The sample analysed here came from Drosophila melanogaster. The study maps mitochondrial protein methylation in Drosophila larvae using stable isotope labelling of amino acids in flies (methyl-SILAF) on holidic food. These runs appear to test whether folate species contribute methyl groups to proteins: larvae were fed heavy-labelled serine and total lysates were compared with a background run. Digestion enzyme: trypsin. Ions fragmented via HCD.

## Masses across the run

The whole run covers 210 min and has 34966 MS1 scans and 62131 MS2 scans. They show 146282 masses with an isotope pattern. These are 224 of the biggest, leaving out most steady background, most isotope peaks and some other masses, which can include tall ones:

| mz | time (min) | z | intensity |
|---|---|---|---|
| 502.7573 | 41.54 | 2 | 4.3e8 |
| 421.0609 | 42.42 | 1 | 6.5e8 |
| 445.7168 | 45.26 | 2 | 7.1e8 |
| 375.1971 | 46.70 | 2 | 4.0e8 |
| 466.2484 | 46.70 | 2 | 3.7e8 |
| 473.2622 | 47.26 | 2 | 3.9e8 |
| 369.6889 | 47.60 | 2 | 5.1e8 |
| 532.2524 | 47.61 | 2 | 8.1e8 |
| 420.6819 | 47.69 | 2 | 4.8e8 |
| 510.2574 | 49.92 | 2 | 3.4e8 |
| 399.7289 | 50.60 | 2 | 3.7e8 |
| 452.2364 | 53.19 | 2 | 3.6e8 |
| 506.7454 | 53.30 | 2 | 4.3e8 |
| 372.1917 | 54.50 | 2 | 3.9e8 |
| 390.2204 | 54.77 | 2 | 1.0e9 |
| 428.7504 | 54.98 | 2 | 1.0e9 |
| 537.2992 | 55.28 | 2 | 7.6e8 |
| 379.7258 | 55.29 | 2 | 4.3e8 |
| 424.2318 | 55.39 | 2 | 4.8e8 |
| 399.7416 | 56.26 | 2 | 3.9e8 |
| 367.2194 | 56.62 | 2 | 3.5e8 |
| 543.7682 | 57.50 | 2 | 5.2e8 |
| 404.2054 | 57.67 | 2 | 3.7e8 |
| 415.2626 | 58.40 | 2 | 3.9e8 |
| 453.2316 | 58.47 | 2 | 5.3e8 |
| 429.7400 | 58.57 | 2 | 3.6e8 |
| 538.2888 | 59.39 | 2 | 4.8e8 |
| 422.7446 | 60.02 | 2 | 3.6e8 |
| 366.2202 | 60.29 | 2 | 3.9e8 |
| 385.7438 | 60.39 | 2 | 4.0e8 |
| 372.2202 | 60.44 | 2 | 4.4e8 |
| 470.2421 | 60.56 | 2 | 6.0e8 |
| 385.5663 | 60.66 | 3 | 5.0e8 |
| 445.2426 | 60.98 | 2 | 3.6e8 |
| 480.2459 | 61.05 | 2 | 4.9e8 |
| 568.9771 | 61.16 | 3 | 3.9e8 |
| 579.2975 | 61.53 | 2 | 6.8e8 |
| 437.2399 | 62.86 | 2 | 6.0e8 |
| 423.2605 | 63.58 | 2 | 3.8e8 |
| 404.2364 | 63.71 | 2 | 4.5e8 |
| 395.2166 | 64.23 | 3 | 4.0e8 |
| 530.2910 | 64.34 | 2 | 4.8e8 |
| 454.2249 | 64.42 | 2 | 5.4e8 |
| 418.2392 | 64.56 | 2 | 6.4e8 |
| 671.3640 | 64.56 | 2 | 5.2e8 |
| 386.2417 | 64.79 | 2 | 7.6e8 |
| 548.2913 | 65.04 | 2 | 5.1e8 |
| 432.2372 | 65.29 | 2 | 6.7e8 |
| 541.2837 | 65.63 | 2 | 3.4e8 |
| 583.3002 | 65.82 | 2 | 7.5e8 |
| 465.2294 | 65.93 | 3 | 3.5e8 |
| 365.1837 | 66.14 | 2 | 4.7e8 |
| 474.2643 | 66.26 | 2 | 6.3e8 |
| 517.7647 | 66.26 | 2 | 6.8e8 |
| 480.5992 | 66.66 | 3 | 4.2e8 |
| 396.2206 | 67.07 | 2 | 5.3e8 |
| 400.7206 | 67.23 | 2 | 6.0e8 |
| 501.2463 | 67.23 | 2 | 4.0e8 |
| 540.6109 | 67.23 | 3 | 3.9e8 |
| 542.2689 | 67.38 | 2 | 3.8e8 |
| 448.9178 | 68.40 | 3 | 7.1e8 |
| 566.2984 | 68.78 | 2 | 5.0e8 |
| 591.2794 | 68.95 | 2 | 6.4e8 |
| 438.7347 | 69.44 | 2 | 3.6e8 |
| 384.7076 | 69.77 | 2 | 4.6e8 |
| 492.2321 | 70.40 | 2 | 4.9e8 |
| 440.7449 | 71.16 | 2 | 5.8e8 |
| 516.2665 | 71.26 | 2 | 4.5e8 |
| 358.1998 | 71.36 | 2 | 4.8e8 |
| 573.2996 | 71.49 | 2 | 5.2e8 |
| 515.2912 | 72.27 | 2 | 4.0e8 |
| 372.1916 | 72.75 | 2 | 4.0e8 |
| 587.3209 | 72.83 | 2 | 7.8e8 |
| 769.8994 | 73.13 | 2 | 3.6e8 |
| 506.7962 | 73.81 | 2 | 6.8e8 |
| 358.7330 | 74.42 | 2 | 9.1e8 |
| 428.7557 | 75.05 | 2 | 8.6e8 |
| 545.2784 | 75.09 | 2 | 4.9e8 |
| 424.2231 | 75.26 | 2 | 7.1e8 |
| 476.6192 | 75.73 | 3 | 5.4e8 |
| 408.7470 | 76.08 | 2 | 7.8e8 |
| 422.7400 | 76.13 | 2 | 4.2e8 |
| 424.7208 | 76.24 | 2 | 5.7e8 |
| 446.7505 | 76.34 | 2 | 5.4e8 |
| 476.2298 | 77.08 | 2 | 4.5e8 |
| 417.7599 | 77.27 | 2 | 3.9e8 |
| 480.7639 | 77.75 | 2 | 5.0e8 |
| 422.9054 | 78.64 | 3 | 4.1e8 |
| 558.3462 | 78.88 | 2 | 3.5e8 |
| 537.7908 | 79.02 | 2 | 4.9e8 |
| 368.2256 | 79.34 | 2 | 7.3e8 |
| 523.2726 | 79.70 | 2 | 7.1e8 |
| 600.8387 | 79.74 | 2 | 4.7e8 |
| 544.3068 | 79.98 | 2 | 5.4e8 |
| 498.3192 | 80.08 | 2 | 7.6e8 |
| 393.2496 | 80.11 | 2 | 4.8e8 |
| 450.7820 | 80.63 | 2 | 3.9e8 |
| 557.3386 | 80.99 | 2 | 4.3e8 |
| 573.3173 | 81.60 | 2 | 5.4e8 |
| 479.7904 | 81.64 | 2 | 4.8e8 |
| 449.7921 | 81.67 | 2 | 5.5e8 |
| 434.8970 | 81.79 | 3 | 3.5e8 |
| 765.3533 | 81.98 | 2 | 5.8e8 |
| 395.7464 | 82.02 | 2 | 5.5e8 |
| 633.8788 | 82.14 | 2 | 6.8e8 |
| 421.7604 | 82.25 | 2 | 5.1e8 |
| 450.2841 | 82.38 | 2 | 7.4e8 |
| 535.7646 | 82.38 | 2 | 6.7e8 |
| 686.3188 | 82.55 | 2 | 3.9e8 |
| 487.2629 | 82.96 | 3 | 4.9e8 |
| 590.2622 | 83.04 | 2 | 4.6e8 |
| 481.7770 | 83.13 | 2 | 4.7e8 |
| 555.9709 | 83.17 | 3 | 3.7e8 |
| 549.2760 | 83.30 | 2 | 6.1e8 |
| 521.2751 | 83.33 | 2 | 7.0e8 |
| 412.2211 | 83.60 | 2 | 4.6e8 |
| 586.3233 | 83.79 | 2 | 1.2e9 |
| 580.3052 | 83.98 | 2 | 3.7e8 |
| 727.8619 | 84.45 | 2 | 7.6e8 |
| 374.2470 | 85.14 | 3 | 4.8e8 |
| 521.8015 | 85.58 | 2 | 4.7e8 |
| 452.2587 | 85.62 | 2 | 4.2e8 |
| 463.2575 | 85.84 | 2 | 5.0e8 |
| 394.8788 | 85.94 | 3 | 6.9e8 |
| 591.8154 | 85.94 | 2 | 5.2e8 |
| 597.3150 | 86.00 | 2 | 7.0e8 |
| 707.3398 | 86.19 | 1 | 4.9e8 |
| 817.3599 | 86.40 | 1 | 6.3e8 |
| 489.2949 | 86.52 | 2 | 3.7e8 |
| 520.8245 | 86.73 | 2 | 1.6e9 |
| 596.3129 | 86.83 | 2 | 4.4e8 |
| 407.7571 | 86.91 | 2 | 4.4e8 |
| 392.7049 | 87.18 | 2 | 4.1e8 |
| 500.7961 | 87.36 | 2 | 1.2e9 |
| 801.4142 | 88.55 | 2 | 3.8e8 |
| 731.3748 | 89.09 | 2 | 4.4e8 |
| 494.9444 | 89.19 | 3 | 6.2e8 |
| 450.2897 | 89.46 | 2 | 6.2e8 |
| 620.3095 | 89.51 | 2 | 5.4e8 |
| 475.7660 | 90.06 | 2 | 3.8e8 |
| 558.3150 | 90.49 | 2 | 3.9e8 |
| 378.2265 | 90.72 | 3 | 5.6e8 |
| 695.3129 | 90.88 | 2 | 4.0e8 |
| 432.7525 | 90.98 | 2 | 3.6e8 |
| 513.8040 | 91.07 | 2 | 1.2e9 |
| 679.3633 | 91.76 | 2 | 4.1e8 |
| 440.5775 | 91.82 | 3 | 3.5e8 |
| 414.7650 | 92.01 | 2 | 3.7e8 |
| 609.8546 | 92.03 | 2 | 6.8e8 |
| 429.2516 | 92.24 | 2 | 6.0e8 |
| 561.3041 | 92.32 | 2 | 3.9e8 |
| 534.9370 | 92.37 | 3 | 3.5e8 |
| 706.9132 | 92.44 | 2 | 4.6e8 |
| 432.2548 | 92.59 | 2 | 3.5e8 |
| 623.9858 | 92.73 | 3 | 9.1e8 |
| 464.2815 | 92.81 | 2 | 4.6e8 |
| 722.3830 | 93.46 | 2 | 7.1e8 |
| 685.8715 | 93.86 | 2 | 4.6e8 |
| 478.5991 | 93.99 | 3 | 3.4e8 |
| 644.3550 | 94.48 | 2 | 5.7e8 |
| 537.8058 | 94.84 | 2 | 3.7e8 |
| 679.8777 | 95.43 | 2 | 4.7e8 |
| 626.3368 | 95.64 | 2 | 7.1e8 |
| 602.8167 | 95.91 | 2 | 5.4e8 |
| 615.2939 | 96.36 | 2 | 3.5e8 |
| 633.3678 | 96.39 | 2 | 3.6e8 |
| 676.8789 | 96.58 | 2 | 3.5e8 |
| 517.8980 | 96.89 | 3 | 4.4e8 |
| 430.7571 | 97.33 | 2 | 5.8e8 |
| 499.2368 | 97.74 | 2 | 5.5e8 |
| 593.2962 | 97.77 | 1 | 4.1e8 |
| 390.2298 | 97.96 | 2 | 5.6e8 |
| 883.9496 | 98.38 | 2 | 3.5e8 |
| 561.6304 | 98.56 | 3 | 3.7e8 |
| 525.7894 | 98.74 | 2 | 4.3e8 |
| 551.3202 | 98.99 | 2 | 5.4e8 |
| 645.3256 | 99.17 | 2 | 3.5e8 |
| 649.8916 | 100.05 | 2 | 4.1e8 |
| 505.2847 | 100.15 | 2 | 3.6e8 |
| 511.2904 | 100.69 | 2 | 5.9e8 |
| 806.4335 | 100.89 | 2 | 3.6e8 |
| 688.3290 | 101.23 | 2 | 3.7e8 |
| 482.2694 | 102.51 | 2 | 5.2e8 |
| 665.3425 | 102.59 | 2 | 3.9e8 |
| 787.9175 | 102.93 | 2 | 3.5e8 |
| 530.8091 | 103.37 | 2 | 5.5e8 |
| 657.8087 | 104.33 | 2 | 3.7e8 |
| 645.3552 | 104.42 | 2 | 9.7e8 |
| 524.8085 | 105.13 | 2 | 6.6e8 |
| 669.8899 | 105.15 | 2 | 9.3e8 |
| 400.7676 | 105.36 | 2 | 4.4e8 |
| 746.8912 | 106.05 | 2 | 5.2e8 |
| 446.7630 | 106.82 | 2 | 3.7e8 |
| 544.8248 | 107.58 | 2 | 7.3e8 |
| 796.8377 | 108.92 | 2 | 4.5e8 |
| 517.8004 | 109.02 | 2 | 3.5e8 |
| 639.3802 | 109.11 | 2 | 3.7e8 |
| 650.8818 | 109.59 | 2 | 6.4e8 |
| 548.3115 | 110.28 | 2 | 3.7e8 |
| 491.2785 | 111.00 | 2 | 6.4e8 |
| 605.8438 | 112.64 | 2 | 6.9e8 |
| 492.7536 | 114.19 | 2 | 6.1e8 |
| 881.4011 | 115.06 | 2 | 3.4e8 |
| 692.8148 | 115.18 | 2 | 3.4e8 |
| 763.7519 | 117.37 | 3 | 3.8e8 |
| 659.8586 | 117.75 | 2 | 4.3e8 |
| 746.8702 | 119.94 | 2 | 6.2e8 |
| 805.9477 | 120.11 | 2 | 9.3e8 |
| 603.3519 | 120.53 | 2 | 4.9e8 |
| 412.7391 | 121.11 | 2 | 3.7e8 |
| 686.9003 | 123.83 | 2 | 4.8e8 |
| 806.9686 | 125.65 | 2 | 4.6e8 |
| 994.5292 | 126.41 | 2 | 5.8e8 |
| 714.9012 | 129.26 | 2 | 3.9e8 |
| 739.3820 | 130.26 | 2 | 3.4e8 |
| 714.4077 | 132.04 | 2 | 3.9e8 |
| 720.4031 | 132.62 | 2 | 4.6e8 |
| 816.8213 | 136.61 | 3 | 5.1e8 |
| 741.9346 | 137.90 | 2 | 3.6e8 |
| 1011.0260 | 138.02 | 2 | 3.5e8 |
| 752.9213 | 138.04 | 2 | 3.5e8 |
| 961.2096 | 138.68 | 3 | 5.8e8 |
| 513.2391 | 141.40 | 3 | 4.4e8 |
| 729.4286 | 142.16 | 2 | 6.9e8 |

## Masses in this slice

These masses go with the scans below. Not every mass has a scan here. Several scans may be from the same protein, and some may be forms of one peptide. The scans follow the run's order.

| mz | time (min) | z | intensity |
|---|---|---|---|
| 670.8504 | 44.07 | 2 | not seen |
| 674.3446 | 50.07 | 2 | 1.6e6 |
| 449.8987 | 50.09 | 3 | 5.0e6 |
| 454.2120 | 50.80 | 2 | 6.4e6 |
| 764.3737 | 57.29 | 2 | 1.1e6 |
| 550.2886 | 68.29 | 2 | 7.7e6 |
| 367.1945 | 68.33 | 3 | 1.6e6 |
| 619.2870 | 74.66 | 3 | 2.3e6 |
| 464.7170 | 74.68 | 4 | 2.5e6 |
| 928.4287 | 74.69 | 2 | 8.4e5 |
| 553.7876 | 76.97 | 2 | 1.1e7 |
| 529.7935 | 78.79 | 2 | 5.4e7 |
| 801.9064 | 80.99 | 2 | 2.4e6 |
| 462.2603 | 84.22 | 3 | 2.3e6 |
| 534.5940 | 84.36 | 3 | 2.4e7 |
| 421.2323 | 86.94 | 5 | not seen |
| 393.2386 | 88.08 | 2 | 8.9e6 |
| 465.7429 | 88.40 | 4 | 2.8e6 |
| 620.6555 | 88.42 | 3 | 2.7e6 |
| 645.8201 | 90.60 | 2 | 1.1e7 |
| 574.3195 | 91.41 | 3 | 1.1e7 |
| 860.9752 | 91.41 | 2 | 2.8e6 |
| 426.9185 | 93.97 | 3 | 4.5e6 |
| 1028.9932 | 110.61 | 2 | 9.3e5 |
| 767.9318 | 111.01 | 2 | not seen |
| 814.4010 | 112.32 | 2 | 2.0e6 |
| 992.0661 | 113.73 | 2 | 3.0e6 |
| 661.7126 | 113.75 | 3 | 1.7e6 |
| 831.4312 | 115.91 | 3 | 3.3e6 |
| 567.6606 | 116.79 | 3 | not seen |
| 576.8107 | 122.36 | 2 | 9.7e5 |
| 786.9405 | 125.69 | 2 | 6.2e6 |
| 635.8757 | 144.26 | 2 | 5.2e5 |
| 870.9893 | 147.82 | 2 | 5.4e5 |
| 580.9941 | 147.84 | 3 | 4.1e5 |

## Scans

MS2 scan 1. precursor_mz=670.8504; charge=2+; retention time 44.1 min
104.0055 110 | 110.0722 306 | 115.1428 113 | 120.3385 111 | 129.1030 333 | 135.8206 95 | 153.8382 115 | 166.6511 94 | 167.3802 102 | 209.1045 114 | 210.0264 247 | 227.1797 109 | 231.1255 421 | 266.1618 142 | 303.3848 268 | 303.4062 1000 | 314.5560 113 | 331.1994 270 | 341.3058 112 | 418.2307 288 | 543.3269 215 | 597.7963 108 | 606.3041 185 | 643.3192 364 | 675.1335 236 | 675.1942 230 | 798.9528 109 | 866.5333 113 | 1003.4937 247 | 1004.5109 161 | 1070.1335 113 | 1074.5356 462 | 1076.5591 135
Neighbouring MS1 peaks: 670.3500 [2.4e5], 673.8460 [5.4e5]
Assigned peaks: y3 = 331.20, y4 = 418.23, y9 = 1003.49, y10 = 1074.54, y11(2+) = 606.30, b2 = 266.16, y1-H2O = 129.10, imm H = 110.07
Ranked matches:
1. KHAEEIVDSPSK via the M+1 peak	0.90

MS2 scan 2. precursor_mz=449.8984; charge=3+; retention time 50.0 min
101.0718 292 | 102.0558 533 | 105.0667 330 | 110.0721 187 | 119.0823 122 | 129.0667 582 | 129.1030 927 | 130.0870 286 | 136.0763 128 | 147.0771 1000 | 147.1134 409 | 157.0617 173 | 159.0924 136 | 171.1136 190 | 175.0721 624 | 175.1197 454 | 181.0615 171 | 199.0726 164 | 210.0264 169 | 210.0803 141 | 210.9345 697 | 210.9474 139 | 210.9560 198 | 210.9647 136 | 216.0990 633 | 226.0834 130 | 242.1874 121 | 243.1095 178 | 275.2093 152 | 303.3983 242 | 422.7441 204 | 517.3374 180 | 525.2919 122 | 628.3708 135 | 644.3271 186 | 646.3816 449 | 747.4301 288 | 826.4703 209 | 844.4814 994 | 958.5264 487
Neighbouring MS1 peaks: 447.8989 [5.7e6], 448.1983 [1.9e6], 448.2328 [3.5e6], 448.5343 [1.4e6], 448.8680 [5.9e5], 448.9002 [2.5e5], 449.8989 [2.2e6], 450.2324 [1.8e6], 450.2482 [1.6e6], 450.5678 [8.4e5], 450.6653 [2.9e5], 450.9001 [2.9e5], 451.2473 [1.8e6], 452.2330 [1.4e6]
Assigned peaks: y1 = 147.11, y2 = 275.21, y4 = 517.34, y5 = 646.38, y6 = 747.43, y7 = 844.48, y7(2+) = 422.74, y8 = 958.53, b2 = 175.07, y1-H2O = 129.10, y1-NH3 = 130.09, y5-H2O = 628.37, y7-H2O = 826.47, b2-H2O = 157.06, a2 = 147.08, internal SQ = 216.10, internal LK = 242.19, internal QN = 243.11, imm Q = 101.07, imm E = 102.06
Ranked matches:
1. SSSQNPTEELKK	0.99

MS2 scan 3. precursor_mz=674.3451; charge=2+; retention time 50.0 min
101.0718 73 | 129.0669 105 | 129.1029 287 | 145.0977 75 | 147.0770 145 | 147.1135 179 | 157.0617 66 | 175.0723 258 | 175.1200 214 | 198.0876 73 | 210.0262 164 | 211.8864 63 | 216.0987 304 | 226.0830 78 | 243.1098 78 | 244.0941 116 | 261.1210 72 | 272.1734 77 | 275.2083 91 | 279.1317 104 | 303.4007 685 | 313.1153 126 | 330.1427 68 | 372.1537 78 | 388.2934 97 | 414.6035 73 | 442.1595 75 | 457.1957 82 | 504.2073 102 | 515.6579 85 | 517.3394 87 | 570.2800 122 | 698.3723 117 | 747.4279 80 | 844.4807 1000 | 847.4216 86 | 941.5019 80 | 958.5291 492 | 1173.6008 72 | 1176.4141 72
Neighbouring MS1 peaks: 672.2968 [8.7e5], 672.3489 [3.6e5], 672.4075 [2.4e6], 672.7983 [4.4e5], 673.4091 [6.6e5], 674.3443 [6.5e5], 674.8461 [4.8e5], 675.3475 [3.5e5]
Same neutral mass as scan 2, at another charge and at about the same time. Recurring here: that scan's b2, y1, y2, y4, y6, y7 and y8.
Assigned peaks: y1 = 147.11, y2 = 275.21, y3 = 388.29, y4 = 517.34, y6 = 747.43, y7 = 844.48, y8 = 958.53, b2 = 175.07, b5 = 504.21, y1-H2O = 129.10, y8-NH3 = 941.50, b2-H2O = 157.06, b3-H2O = 244.09, b4-H2O = 372.15, a2 = 147.08, internal SQ-H2O = 198.09, internal SQ = 216.10, internal QN = 243.11, internal SQN = 330.14, internal PTEE = 457.20, internal PTEEL = 570.28, internal PTEELK = 698.37, imm Q = 101.07
Ranked matches:
1. SSSQNPTEELKK	0.99

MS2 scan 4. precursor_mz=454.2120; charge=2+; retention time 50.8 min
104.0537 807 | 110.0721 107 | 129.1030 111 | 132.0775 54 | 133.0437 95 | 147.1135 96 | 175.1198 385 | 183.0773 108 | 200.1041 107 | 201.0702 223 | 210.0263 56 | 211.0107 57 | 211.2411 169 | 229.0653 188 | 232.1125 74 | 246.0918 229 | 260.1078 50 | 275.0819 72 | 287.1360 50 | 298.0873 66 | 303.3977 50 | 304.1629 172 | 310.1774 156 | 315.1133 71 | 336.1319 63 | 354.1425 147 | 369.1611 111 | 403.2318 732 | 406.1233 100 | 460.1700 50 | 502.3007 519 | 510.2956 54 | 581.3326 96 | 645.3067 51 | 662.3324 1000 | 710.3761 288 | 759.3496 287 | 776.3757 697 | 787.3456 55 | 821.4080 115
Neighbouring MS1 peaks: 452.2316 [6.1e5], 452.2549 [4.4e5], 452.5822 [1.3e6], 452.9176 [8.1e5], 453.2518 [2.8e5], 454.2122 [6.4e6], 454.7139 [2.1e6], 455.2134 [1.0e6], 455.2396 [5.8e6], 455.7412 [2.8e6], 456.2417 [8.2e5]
Assigned peaks: y1 = 175.12, y2 = 304.16, y3 = 403.23, y4 = 502.30, y5 = 662.33, y6 = 776.38, b2 = 246.09, b3 = 406.12, y2-NH3 = 287.14, y5-NH3 = 645.31, y6-NH3 = 759.35, b2-NH3 = 229.07, internal C(cam)V-CO = 232.11, internal C(cam)V = 260.11, internal NC(cam) = 275.08, imm M = 104.05, imm C(cam) = 133.04
Ranked matches:
1. MNC(cam)VVER	0.99

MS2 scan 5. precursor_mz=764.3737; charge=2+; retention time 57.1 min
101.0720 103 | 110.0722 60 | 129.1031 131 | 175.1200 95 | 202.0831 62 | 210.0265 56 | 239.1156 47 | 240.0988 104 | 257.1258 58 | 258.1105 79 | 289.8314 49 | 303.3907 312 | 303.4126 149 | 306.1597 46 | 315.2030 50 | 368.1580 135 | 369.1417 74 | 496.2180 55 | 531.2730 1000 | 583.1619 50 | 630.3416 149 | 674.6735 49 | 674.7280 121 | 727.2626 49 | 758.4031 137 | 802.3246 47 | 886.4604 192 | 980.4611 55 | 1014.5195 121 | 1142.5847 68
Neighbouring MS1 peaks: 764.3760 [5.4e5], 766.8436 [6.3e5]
Assigned peaks: y1 = 175.12, y2 = 306.16, y4 = 531.27, y5 = 630.34, y6 = 758.40, y7 = 886.46, y8 = 1014.52, y9 = 1142.58, b2 = 258.11, b2-H2O = 240.10, b3-H2O = 368.16, b3-NH3 = 369.14, b4-H2O = 496.22, a1 = 101.07, internal QQ = 257.13
Ranked matches:
1. QEQQQQQVPQMR	0.99

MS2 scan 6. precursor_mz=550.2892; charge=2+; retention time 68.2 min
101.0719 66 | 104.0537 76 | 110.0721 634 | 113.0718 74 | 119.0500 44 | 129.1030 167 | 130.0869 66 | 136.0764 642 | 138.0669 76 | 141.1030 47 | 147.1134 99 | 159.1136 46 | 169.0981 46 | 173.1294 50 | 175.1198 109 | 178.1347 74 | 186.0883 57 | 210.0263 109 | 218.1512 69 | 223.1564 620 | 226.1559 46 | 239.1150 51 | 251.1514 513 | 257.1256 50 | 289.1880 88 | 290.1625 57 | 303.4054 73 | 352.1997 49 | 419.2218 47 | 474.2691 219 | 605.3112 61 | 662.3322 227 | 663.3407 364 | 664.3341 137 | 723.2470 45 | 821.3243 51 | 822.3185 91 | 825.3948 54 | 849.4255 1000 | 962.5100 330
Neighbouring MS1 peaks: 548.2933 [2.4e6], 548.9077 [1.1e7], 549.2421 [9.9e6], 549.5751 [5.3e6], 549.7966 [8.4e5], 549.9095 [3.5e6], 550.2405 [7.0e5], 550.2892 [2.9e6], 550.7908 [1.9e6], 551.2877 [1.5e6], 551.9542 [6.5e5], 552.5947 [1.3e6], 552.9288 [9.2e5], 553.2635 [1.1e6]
Assigned peaks: y1 = 175.12, y6 = 663.34, y7 = 849.43, y8 = 962.51, b2 = 251.15, b3-H2O = 419.22, a2 = 223.16, imm H = 110.07
Ranked matches:
1. HLWSNSSIR	0.99

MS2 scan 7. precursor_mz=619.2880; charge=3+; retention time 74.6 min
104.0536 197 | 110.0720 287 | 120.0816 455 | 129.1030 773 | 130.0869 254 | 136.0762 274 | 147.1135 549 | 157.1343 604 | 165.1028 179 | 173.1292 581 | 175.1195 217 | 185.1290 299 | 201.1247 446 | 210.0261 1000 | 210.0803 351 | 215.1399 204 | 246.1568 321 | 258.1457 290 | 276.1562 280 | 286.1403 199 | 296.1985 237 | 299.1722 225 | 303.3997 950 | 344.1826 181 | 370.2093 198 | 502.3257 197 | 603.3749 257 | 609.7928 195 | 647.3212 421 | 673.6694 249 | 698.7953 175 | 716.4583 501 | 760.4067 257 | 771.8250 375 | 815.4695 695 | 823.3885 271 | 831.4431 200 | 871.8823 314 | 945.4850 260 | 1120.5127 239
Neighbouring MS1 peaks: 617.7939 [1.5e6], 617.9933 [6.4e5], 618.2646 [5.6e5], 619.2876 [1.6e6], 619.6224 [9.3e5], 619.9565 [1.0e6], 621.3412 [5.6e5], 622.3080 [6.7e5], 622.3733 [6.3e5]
Assigned peaks: y1 = 147.11, y2 = 276.16, y10 = 1120.51, y13(2+) = 771.83, y15(2+) = 871.88, b2 = 201.12, y1-H2O = 129.10, y1-NH3 = 130.09, y2-H2O = 258.15, b3-H2O = 296.20, a2 = 173.13, imm F = 120.08
Ranked matches:
1. ISIFC(cam)DGGDDKDKEEK	0.90

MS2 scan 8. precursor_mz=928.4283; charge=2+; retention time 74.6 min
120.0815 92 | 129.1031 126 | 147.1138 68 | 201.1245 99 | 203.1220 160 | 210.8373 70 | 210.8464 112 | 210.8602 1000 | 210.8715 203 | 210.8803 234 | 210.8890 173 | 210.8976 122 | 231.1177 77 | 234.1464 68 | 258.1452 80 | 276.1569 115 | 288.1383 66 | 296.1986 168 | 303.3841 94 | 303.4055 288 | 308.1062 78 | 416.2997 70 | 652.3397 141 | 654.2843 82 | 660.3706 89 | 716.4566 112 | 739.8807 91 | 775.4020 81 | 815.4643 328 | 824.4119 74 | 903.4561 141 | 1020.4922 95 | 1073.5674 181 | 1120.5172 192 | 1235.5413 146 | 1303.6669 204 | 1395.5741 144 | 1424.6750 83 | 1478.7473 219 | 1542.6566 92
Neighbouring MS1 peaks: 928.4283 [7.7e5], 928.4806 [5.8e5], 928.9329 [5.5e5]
Same neutral mass as scan 7, at another charge and at about the same time. The peaks in common include that scan's b2, y1, y2 and y10.
Assigned peaks: y1 = 147.11, y2 = 276.16, y10 = 1120.52, y11 = 1235.54, y12 = 1395.57, y13 = 1542.66, b2 = 201.12, y1-H2O = 129.10, y2-H2O = 258.15, b3-H2O = 296.20, imm F = 120.08
Ranked matches:
1. ISIFC(cam)DGGDDKDKEEK	0.90

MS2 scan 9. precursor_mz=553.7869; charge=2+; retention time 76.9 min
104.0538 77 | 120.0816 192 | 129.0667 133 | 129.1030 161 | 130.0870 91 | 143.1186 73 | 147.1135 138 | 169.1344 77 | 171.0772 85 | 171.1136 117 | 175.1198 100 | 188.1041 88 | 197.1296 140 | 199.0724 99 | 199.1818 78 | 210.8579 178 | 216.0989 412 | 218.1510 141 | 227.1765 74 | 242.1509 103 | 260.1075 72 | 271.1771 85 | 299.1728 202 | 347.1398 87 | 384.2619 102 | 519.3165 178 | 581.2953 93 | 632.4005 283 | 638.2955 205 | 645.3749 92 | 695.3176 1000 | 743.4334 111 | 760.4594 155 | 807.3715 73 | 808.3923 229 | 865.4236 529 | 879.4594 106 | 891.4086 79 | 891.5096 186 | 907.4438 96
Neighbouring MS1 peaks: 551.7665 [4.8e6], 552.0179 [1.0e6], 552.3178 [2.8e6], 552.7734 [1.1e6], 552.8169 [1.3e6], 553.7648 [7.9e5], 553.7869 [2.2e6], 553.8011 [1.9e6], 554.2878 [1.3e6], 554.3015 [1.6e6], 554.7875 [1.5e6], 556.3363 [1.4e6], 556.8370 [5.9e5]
Assigned peaks: y1 = 175.12, y6 = 638.30, y7 = 695.32, y9 = 865.42, b2 = 129.07, b3 = 242.15, b4 = 299.17, a4 = 271.18, imm M = 104.05
Ranked matches:
1. GALGLGGSTSMR	0.99

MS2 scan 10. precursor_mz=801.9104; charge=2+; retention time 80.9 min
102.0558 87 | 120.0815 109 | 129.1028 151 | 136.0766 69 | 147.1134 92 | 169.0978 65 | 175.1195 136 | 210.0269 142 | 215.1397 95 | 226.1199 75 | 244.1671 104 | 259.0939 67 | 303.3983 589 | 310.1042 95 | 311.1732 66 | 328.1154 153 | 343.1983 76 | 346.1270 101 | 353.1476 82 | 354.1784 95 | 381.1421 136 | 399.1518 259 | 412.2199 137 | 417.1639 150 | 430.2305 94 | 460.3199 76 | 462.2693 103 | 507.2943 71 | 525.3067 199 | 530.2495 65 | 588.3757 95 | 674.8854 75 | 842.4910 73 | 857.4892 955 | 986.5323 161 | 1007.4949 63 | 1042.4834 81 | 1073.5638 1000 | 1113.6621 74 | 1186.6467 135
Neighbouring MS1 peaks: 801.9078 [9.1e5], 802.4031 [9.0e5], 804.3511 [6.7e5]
Assigned peaks: y1 = 175.12, y4 = 462.27, y8 = 857.49, y9 = 986.53, y10 = 1073.56, y11 = 1186.65, b2 = 259.09, b3 = 346.13, b4 = 417.16, b5 = 530.25, b10 = 1042.48, b3-H2O = 328.12, b4-H2O = 399.15, a1 = 102.06, internal PA = 169.10
Ranked matches:
1. EESAISEPAQVSSIR	0.90

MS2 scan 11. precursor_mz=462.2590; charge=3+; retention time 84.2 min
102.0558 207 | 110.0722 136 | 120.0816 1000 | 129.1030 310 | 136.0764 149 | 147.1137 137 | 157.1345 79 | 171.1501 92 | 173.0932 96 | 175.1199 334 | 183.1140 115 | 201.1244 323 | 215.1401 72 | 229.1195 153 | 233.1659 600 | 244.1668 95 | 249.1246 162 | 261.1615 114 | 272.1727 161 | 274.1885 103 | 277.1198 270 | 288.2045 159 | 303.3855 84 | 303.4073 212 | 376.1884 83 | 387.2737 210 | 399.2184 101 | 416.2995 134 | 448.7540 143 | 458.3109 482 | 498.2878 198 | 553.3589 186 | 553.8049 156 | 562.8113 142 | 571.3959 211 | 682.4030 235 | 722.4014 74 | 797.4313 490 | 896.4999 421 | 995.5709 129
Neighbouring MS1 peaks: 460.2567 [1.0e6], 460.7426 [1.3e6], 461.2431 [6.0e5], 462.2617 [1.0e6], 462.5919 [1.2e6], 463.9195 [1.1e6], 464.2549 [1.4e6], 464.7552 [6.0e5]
Assigned peaks: y1 = 175.12, y2 = 288.20, y3 = 416.30, y4 = 553.36, y5 = 682.40, y6 = 797.43, y6(2+) = 399.22, y7 = 896.50, y7(2+) = 448.75, y8 = 995.57, y8(2+) = 498.29, y9(2+) = 562.81, b2 = 261.16, y9-H2O(2+) = 553.80, a2 = 233.17, internal EV-CO = 201.12, internal EV = 229.12, internal FE-CO = 249.12, internal FE = 277.12, internal FEV = 376.19, imm E = 102.06, imm H = 110.07, imm F = 120.08
Ranked matches:
1. LFEVVDEHKLR	0.99

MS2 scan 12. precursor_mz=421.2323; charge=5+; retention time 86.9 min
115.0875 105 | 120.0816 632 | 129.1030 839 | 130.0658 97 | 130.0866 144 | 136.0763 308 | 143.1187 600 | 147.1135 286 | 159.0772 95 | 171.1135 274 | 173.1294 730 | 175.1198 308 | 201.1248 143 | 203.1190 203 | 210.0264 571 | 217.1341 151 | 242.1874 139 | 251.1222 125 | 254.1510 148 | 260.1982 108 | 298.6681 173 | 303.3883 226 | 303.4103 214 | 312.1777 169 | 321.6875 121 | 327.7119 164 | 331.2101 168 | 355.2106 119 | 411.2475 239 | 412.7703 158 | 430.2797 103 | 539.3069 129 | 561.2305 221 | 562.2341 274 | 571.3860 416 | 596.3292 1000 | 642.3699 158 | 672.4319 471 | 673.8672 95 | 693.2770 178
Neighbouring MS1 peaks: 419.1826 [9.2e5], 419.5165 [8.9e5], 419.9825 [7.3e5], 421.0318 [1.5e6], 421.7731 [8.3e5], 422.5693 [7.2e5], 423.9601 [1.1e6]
Assigned peaks: y1 = 175.12, y2 = 312.18, y3 = 411.25, y4 = 539.31, y5 = 596.33, y5(2+) = 298.67, y6(2+) = 355.21, b2 = 242.19, imm F = 120.08
Ranked matches:
1. LKSFEDKPFAAASIGQVHR via the M+1 peak	0.90

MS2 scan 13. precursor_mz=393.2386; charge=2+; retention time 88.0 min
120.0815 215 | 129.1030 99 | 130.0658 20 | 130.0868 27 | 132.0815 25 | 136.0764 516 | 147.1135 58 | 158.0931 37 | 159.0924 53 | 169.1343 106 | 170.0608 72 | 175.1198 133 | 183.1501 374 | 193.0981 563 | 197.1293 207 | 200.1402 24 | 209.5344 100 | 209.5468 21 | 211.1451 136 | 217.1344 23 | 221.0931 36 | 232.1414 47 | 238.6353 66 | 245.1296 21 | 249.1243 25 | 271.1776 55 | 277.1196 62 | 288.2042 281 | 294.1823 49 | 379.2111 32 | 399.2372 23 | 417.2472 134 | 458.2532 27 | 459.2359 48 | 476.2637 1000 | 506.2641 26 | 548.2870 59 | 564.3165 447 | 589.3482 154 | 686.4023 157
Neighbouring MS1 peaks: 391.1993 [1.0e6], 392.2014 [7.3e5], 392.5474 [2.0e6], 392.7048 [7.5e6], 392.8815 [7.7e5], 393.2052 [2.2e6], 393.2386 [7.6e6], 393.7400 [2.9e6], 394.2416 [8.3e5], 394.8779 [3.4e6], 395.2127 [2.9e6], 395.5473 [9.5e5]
Assigned peaks: y1 = 175.12, y2 = 232.14, y3 = 379.21, y4 = 476.26, y4(2+) = 238.64, y5 = 589.35, y6 = 686.40, b2 = 197.13, y1-NH3 = 158.09, y4-H2O = 458.25, y4-NH3 = 459.24, a2 = 169.13, imm F = 120.08
Ranked matches:
1. VPIPFGR	0.99

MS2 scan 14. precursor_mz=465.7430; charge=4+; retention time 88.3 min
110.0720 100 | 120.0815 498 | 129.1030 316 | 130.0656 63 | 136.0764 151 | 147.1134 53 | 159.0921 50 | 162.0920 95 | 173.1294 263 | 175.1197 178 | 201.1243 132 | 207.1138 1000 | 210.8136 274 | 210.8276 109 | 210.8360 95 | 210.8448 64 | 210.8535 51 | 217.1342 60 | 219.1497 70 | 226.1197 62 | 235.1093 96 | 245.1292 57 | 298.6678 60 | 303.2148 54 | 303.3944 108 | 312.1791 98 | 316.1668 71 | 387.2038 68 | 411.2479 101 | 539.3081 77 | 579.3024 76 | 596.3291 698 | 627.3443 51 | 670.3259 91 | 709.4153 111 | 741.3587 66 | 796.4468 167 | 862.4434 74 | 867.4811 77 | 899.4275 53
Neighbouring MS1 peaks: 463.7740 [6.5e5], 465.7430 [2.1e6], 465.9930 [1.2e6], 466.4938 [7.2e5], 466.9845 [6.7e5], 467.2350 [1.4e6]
Assigned peaks: y1 = 175.12, y2 = 312.18, y3 = 411.25, y4 = 539.31, y5 = 596.33, y5(2+) = 298.67, y6 = 709.42, y7 = 796.45, y8 = 867.48, y12(2+) = 627.34, b2 = 235.11, y5-NH3 = 579.30, a2 = 207.11, internal SI-CO = 173.13, internal SI = 201.12, internal PF-CO = 217.13, internal PF = 245.13, internal PFA = 316.17, internal PFAA = 387.20, imm H = 110.07, imm F = 120.08
Ranked matches:
1. SFEDKPFAAASIGQVHR	0.99

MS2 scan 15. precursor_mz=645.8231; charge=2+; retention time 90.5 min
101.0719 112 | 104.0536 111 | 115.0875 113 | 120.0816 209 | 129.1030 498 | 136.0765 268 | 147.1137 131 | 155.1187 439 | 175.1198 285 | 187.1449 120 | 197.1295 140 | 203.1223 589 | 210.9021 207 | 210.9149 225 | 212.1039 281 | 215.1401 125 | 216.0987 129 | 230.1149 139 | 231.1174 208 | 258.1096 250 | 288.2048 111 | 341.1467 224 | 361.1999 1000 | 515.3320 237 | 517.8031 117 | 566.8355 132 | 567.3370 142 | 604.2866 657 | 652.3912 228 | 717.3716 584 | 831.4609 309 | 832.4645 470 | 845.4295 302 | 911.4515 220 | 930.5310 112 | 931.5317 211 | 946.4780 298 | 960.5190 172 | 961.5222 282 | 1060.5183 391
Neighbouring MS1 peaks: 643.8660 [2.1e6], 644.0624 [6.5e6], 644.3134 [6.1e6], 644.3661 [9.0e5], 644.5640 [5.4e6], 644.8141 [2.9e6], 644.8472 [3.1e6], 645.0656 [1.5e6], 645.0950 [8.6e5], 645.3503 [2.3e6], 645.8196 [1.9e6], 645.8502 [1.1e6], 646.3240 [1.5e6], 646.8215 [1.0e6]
Assigned peaks: y1 = 175.12, y2 = 361.20, y5 = 604.29, y6 = 717.37, y7 = 845.43, y8 = 946.48, y9 = 1060.52, b2 = 231.12, a2 = 203.12, internal TQ-H2O = 212.10, internal NT = 216.10, internal TQ = 230.11, imm Q = 101.07, imm M = 104.05
Ranked matches:
1. VMNTQLGADWR	0.99

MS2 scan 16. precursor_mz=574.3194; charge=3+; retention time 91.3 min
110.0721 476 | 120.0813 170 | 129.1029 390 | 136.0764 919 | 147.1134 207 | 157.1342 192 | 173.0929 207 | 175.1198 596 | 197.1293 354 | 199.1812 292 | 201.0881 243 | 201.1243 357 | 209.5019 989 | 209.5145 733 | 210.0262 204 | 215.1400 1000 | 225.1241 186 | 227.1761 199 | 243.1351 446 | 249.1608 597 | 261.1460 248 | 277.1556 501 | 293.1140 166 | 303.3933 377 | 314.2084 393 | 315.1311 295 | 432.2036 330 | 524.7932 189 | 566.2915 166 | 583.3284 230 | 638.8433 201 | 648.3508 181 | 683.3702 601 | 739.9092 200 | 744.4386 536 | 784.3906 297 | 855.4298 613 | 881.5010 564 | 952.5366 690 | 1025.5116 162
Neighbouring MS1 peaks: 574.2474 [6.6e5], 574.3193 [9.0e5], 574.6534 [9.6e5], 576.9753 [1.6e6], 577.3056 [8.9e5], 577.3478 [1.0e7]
Assigned peaks: y1 = 175.12, y6 = 744.44, y7 = 881.50, y8 = 952.54, y10(2+) = 583.33, y12(2+) = 683.37, y13(2+) = 739.91, b2 = 243.14, y11-H2O(2+) = 638.84, b2-H2O = 225.12, a2 = 215.14, internal AEN = 315.13, imm H = 110.07
Ranked matches:
1. ELIAENVAHTQQLVR	0.99

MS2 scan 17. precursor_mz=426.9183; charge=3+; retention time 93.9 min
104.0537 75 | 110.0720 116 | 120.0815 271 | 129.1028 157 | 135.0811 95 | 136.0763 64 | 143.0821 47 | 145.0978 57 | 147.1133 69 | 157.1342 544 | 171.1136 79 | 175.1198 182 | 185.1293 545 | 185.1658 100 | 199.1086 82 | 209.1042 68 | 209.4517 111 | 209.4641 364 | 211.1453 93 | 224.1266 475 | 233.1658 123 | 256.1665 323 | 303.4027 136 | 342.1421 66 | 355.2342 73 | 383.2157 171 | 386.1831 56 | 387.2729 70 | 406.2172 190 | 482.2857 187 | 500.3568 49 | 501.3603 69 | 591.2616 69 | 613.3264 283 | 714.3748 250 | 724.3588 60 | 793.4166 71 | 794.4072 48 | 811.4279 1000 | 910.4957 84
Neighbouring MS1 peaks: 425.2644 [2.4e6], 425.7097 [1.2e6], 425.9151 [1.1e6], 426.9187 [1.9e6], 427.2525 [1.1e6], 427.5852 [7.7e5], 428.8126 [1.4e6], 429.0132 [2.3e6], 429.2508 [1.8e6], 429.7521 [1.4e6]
Assigned peaks: y1 = 175.12, y3 = 383.22, y4 = 482.29, y5 = 613.33, y6 = 714.37, y7 = 811.43, y7(2+) = 406.22, y8 = 910.50, b2 = 185.13, b3 = 256.17, y7-H2O = 793.42, y7-NH3 = 794.41, a2 = 157.13, internal AA = 143.08, internal VA = 171.11, internal PT = 199.11, internal AH = 209.10, internal AALV = 355.23, imm M = 104.05, imm H = 110.07
Ranked matches:
1. LAALVPTMVAHR	0.99

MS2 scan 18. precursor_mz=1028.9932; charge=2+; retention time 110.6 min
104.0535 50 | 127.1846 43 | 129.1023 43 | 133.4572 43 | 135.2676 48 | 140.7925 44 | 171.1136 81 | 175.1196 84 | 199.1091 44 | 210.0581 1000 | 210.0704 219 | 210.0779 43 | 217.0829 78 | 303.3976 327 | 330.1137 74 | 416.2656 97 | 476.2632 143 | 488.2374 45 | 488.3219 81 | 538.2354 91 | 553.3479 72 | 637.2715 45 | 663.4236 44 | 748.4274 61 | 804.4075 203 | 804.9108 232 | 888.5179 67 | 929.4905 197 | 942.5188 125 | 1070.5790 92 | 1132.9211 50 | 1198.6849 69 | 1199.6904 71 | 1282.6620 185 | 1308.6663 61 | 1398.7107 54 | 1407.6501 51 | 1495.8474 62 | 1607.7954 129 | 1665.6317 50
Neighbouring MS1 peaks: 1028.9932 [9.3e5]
Assigned peaks: y1 = 175.12, y4 = 476.26, y8 = 942.52, y9 = 1070.58, y11 = 1282.66, y14 = 1607.80, y14(2+) = 804.41, b2 = 217.08, b3-H2O = 330.11, internal PPMPD = 538.24, imm M = 104.05, y14(2+)+i = 804.91
Ranked matches:
1. DTMTPPMPDQPQQLPFGR via the M+1 peak	0.90

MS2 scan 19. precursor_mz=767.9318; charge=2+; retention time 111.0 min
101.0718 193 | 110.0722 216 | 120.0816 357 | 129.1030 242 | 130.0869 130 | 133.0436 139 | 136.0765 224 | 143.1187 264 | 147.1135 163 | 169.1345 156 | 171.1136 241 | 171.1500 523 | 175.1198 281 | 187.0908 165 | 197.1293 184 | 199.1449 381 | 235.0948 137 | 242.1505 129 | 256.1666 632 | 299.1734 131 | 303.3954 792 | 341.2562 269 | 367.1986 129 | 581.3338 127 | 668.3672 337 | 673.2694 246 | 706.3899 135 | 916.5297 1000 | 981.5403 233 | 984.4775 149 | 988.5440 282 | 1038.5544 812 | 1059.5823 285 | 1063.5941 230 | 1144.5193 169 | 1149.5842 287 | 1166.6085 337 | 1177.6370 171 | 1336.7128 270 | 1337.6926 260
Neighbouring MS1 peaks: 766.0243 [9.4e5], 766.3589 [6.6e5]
Assigned peaks: y1 = 147.11, y3 = 367.20, y5 = 581.33, y6 = 668.37, y9 = 981.54, y10 = 1038.55, y11 = 1166.61, y13 = 1336.71, b2 = 199.14, b3 = 256.17, y1-H2O = 129.10, y1-NH3 = 130.09, y11-NH3 = 1149.58, a2 = 171.15, internal GL-CO = 143.12, internal GL = 171.11, internal LQ = 242.15, internal GLQ = 299.17, imm Q = 101.07, imm Y = 136.08
Ranked matches:
1. VVGLQGDVVSTLGYK	0.99
Another precursor seems to contribute: TPC(cam)NFPISYAPLR, charge 2, m/z 768.39; its peaks: y1 = 175.12, y6 = 706.39, y8 = 916.53, y9 = 1063.59, y10 = 1177.64

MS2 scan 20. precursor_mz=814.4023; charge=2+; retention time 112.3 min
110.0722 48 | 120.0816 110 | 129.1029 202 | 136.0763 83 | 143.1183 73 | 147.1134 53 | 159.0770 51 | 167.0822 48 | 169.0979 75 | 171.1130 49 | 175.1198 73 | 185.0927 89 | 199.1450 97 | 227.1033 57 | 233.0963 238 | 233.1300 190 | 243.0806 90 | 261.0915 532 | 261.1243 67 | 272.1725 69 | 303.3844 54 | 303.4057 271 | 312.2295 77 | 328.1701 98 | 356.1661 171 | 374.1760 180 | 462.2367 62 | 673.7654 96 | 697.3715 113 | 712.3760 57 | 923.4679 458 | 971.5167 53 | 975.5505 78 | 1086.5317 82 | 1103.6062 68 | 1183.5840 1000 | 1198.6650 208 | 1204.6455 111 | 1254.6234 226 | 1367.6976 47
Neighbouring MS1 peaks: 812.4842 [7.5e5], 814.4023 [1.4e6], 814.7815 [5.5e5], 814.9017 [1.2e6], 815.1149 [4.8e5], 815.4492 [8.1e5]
Assigned peaks: y1 = 175.12, y2 = 272.17, y5 = 697.37, y7 = 923.47, y7(2+) = 462.24, y8 = 1086.53, y9 = 1183.58, y10 = 1254.62, y11 = 1367.70, b2 = 261.09, b3 = 374.18, b2-H2O = 243.08, b3-H2O = 356.17, a2 = 233.10, internal AP = 169.10, internal PE = 227.10, internal PY-CO = 233.13, internal PY = 261.12, imm Y = 136.08
Ranked matches:
1. EMIAPYPEYYVPR	0.99

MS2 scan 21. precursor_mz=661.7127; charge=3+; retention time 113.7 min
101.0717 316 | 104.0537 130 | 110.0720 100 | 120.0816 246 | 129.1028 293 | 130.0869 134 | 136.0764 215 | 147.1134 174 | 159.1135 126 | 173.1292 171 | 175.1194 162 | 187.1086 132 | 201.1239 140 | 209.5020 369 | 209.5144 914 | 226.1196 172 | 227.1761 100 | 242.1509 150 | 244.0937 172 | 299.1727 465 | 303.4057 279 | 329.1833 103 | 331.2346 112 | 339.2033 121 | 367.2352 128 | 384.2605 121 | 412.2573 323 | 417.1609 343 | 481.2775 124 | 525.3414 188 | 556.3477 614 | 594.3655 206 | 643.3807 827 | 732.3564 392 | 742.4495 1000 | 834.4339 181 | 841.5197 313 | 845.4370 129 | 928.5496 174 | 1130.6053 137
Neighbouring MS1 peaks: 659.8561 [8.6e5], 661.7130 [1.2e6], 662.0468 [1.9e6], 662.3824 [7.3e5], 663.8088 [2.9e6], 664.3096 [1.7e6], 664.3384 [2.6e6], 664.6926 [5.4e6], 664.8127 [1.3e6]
Assigned peaks: y1 = 147.11, y3 = 331.23, y5 = 556.35, y6 = 643.38, y7 = 742.45, y8 = 841.52, y9 = 928.55, y11 = 1130.61, b3 = 299.17, b4 = 412.26, b5 = 525.34, y1-H2O = 129.10, y1-NH3 = 130.09, y2-NH3 = 201.12, b6-H2O = 594.37, a4 = 384.26, internal SV-CO = 159.11, internal SV = 187.11, internal PQ = 226.12, internal IL = 227.18, internal QI = 242.15, internal QD = 244.09, internal SIQ = 329.18, internal PQL = 339.20, imm Q = 101.07
Ranked matches:
1. IGQILSIQDSSVVSPQLAK	0.99

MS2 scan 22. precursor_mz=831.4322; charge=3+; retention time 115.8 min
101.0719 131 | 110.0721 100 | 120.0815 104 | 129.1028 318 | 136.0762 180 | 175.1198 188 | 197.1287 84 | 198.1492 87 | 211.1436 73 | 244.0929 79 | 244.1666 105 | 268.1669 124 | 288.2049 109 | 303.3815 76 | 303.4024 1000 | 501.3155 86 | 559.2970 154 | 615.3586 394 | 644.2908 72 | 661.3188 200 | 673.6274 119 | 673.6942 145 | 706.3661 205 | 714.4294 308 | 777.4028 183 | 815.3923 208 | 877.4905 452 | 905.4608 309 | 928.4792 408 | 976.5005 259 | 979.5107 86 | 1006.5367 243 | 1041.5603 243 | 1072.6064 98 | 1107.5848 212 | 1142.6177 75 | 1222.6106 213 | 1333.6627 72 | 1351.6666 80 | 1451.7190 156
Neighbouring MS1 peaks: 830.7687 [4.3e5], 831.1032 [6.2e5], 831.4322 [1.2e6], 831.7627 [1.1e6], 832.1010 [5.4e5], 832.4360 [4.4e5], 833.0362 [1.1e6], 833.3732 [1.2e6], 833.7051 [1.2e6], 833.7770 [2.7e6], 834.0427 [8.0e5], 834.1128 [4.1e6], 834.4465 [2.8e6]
Assigned peaks: y1 = 175.12, y2 = 288.20, y4 = 501.32, y5 = 615.36, y6 = 714.43, y7 = 877.49, y8 = 1006.54, y9 = 1107.58, y10 = 1222.61, y12 = 1451.72, b6 = 661.32, b8 = 815.39, b9 = 928.48, b10 = 1041.56, b11 = 1142.62, b6-NH3 = 644.29, internal QD = 244.09, internal PGI = 268.17, imm Q = 101.07, imm Y = 136.08
Ranked matches:
1. KETSTNPGIITQDTEYVNNVLR	0.99

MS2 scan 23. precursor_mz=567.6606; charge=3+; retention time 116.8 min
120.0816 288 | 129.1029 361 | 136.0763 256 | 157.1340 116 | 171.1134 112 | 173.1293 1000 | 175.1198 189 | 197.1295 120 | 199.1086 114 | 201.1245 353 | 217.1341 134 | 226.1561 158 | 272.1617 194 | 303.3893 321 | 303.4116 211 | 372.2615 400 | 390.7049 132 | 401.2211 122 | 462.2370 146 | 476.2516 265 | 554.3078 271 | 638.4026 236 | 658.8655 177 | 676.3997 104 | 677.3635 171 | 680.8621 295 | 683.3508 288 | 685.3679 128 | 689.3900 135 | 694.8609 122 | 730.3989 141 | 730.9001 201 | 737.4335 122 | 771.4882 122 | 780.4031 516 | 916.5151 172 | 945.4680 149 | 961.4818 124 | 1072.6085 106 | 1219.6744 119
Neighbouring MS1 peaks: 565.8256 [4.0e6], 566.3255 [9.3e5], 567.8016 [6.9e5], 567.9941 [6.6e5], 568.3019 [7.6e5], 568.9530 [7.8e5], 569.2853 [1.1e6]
Assigned peaks: y3 = 372.26, y6 = 689.39, y8 = 916.52, y10 = 1072.61, y11 = 1219.67, y12(2+) = 658.87, b2 = 201.12, b3 = 272.16, y1-H2O = 129.10, a2 = 173.13, internal PFGV = 401.22, imm F = 120.08
Ranked matches:
1. TVALPFGVNLTTDPKK	0.99

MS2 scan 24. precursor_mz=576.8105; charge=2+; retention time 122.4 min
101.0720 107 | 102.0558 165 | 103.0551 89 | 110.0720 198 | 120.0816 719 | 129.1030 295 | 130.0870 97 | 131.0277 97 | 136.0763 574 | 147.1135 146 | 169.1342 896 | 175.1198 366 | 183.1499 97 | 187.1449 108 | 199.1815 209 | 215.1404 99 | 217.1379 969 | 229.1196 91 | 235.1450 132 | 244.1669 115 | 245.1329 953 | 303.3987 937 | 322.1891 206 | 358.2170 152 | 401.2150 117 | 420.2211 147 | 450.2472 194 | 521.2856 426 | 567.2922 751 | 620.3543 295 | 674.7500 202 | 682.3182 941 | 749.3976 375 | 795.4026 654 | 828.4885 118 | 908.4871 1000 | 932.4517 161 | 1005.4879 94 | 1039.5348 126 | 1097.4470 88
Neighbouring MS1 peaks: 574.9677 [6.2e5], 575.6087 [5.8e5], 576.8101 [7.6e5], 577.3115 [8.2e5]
Assigned peaks: y1 = 175.12, y4 = 420.22, y5 = 567.29, y6 = 682.32, y7 = 795.40, y8 = 908.49, y9 = 1039.53, b2 = 245.13, b3 = 358.22, a2 = 217.14, internal ID = 229.12, imm F = 120.08
Ranked matches:
1. LMLIDFGSTR	0.99

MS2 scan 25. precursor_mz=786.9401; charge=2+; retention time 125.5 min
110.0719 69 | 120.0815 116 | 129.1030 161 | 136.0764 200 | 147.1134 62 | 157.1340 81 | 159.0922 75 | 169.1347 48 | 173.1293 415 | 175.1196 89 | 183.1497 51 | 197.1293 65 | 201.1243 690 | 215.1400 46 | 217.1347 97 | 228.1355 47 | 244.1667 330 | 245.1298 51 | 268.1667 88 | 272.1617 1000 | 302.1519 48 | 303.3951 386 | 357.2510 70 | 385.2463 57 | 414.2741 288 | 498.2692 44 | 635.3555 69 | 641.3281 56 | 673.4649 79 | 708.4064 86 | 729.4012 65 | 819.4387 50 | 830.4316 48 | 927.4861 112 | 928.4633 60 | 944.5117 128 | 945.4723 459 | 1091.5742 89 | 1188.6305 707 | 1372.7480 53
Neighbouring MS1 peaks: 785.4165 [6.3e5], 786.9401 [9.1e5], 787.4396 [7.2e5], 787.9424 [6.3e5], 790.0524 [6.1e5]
Compared with scan 23, this peptide measures about 128.09 Da lighter. The peaks in common include scan 23's b2 and b3. Shifted by that mass: that scan's y3 to 244.17 (y2 here), y10 to 944.51 (y9 here), y11 to 1091.57 (y10 here).
Assigned peaks: y1 = 147.11, y2 = 244.17, y9 = 944.51, y10 = 1091.57, y11 = 1188.63, y13 = 1372.75, b2 = 201.12, b3 = 272.16, b4 = 385.25, y1-H2O = 129.10, y9-NH3 = 927.49, a2 = 173.13, a4 = 357.25, internal LT-H2O = 197.13, internal LT = 215.14, internal PF-CO = 217.13, internal NL = 228.14, internal PF = 245.13, internal PFG = 302.15, imm F = 120.08
Ranked matches:
1. TVALPFGVNLTTDPK	0.99

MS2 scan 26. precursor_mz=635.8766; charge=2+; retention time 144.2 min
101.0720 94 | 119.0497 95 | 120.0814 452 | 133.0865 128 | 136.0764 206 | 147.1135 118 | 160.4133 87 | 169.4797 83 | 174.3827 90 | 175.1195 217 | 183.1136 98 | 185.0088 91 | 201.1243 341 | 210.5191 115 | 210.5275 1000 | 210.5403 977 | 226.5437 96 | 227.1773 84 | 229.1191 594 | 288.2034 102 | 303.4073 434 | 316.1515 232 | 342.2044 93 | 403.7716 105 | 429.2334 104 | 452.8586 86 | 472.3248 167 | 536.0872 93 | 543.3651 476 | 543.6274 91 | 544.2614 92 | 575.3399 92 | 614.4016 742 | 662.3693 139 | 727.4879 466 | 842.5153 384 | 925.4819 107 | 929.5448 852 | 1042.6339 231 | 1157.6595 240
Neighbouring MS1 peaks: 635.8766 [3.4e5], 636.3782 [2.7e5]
Assigned peaks: y1 = 175.12, y2 = 288.20, y4 = 472.32, y5 = 543.37, y6 = 614.40, y7 = 727.49, y8 = 842.52, y9 = 929.54, y10 = 1042.63, y11 = 1157.66, b2 = 229.12, b3 = 342.20, b4 = 429.23, b5 = 544.26, a2 = 201.12, internal IL = 227.18, internal DLS = 316.15
Ranked matches:
1. LDLSDLAAAILR	0.99

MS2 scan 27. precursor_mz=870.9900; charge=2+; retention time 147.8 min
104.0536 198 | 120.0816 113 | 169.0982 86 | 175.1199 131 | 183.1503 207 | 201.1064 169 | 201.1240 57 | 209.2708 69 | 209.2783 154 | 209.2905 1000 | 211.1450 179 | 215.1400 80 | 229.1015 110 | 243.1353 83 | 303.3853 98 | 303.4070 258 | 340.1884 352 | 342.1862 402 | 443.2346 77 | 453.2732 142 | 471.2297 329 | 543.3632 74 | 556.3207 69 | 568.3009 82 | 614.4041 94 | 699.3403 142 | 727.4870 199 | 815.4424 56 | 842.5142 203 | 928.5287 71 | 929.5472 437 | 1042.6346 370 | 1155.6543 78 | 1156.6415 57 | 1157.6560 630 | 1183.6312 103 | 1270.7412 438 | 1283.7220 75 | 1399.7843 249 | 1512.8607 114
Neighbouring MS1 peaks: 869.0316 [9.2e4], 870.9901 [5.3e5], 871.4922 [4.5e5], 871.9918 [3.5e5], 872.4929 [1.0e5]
Relative to scan 26, this peptide measures about 470.23 Da heavier. The peaks in common include scan 26's y1, y5, y6, y7, y8, y9, y10 and y11. Moved by the same mass: scan 26's b2 to 699.34 (b6 here).
Assigned peaks: y1 = 175.12, y5 = 543.36, y6 = 614.40, y7 = 727.49, y8 = 842.51, y9 = 929.55, y10 = 1042.63, y11 = 1157.66, y12 = 1270.74, y13 = 1399.78, y14 = 1512.86, b2 = 229.10, b3 = 342.19, b4 = 471.23, b6 = 699.34, a2 = 201.11, a4 = 443.23, internal PL-CO = 183.15, internal LS = 201.12, internal PL = 211.15, internal LE-CO = 215.14, internal LE = 243.14, internal PLE = 340.19, internal PLEL = 453.27, internal PLELD = 568.30, imm M = 104.05
Ranked matches:
1. MPLELDLSDLAAAILR	0.99

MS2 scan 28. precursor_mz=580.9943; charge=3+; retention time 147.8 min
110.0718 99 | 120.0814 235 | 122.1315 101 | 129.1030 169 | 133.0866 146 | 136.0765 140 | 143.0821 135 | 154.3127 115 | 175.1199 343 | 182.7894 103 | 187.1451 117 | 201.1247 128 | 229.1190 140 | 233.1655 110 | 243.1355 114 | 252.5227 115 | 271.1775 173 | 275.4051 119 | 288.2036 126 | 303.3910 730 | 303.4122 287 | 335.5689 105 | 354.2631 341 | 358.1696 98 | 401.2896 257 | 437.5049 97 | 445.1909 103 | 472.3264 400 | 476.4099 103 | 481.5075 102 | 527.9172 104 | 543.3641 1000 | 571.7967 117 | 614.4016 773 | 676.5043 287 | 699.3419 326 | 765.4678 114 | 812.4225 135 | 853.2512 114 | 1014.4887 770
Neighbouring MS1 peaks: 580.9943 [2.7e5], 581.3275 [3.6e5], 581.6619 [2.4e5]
Same neutral mass as scan 27, in a different charge state and at about the same time. Recurring here: scan 27's b6, y1, y5 and y6.
Assigned peaks: y1 = 175.12, y2 = 288.20, y3 = 401.29, y4 = 472.33, y5 = 543.36, y6 = 614.40, b6 = 699.34, b7 = 812.42, b9 = 1014.49, y2-NH3 = 271.18, internal AA = 143.08, internal LS = 201.12, internal LD = 229.12, internal LE = 243.14
Ranked matches:
1. MPLELDLSDLAAAILR	0.99

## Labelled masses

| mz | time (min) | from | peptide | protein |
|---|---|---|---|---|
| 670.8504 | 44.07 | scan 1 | KHAEEIVDSPSK via the M+1 peak | Msr-110 |
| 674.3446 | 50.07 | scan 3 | SSSQNPTEELKK | Coq8 |
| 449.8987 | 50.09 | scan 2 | SSSQNPTEELKK | Coq8 |
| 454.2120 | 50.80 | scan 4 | MNC(cam)VVER | Msr-110 |
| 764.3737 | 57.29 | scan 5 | QEQQQQQVPQMR | Msr-110 |
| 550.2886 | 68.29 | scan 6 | HLWSNSSIR | Coq8 |
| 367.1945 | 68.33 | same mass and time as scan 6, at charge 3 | HLWSNSSIR | Coq8 |
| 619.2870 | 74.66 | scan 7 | ISIFC(cam)DGGDDKDKEEK | Msr-110 |
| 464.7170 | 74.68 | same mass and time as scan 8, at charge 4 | ISIFC(cam)DGGDDKDKEEK | Msr-110 |
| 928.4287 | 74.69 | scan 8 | ISIFC(cam)DGGDDKDKEEK | Msr-110 |
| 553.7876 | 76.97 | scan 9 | GALGLGGSTSMR | Coq8 |
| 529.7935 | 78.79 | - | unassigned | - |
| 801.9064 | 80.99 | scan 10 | EESAISEPAQVSSIR | Coq8 |
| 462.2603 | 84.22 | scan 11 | LFEVVDEHKLR | RpS6 |
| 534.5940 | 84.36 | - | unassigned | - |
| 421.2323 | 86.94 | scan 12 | LKSFEDKPFAAASIGQVHR via the M+1 peak | Coq8 |
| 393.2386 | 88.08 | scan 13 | VPIPFGR | Msr-110 |
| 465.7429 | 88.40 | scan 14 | SFEDKPFAAASIGQVHR | Coq8 |
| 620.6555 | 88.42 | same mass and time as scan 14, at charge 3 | SFEDKPFAAASIGQVHR | Coq8 |
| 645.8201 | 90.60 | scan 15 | VMNTQLGADWR | Coq8 |
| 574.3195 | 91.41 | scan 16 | ELIAENVAHTQQLVR | Coq8 |
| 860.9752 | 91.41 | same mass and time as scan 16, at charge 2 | ELIAENVAHTQQLVR | Coq8 |
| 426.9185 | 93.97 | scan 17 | LAALVPTMVAHR | Coq8 |
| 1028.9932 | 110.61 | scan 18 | DTMTPPMPDQPQQLPFGR via the M+1 peak | Msr-110 |
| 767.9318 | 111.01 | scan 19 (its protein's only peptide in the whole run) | VVGLQGDVVSTLGYK | Immp2 (rests on one peptide) |
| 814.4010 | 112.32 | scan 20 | EMIAPYPEYYVPR | Coq8 |
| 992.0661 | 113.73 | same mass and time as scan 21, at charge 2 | IGQILSIQDSSVVSPQLAK | Coq8 |
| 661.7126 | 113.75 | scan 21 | IGQILSIQDSSVVSPQLAK | Coq8 |
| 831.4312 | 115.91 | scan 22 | KETSTNPGIITQDTEYVNNVLR | Coq8 |
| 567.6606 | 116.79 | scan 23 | TVALPFGVNLTTDPKK | Msr-110 |
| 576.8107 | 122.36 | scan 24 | LMLIDFGSTR | Coq8 |
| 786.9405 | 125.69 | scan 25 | TVALPFGVNLTTDPK | Msr-110 |
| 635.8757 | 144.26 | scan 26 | LDLSDLAAAILR | Msr-110 |
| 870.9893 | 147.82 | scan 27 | MPLELDLSDLAAAILR | Msr-110 |
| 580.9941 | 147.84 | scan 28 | MPLELDLSDLAAAILR | Msr-110 |

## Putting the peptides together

- Scans 1, 4, 5, 7, 8, 13, 18, 23, 25, 26, 27 and 28: 10 peptides of Msr-110, isoform C (Msr-110, Q8IQ63). These scans cover residues 178-193, 200-234, 242-257, 287-293, 540-551 and 566-583 of its 625 residues.
- Scans 2, 3, 6, 9, 10, 12, 14, 15, 16, 17, 20, 21, 22 and 24: 13 peptides of Coenzyme Q8 (Coq8, Q9VYI6). These scans cover residues 32-67, 99-113, 169-190, 258-269, 295-313, 333-343, 346-364, 438-450, 521-530 and 605-616 of its 661 residues.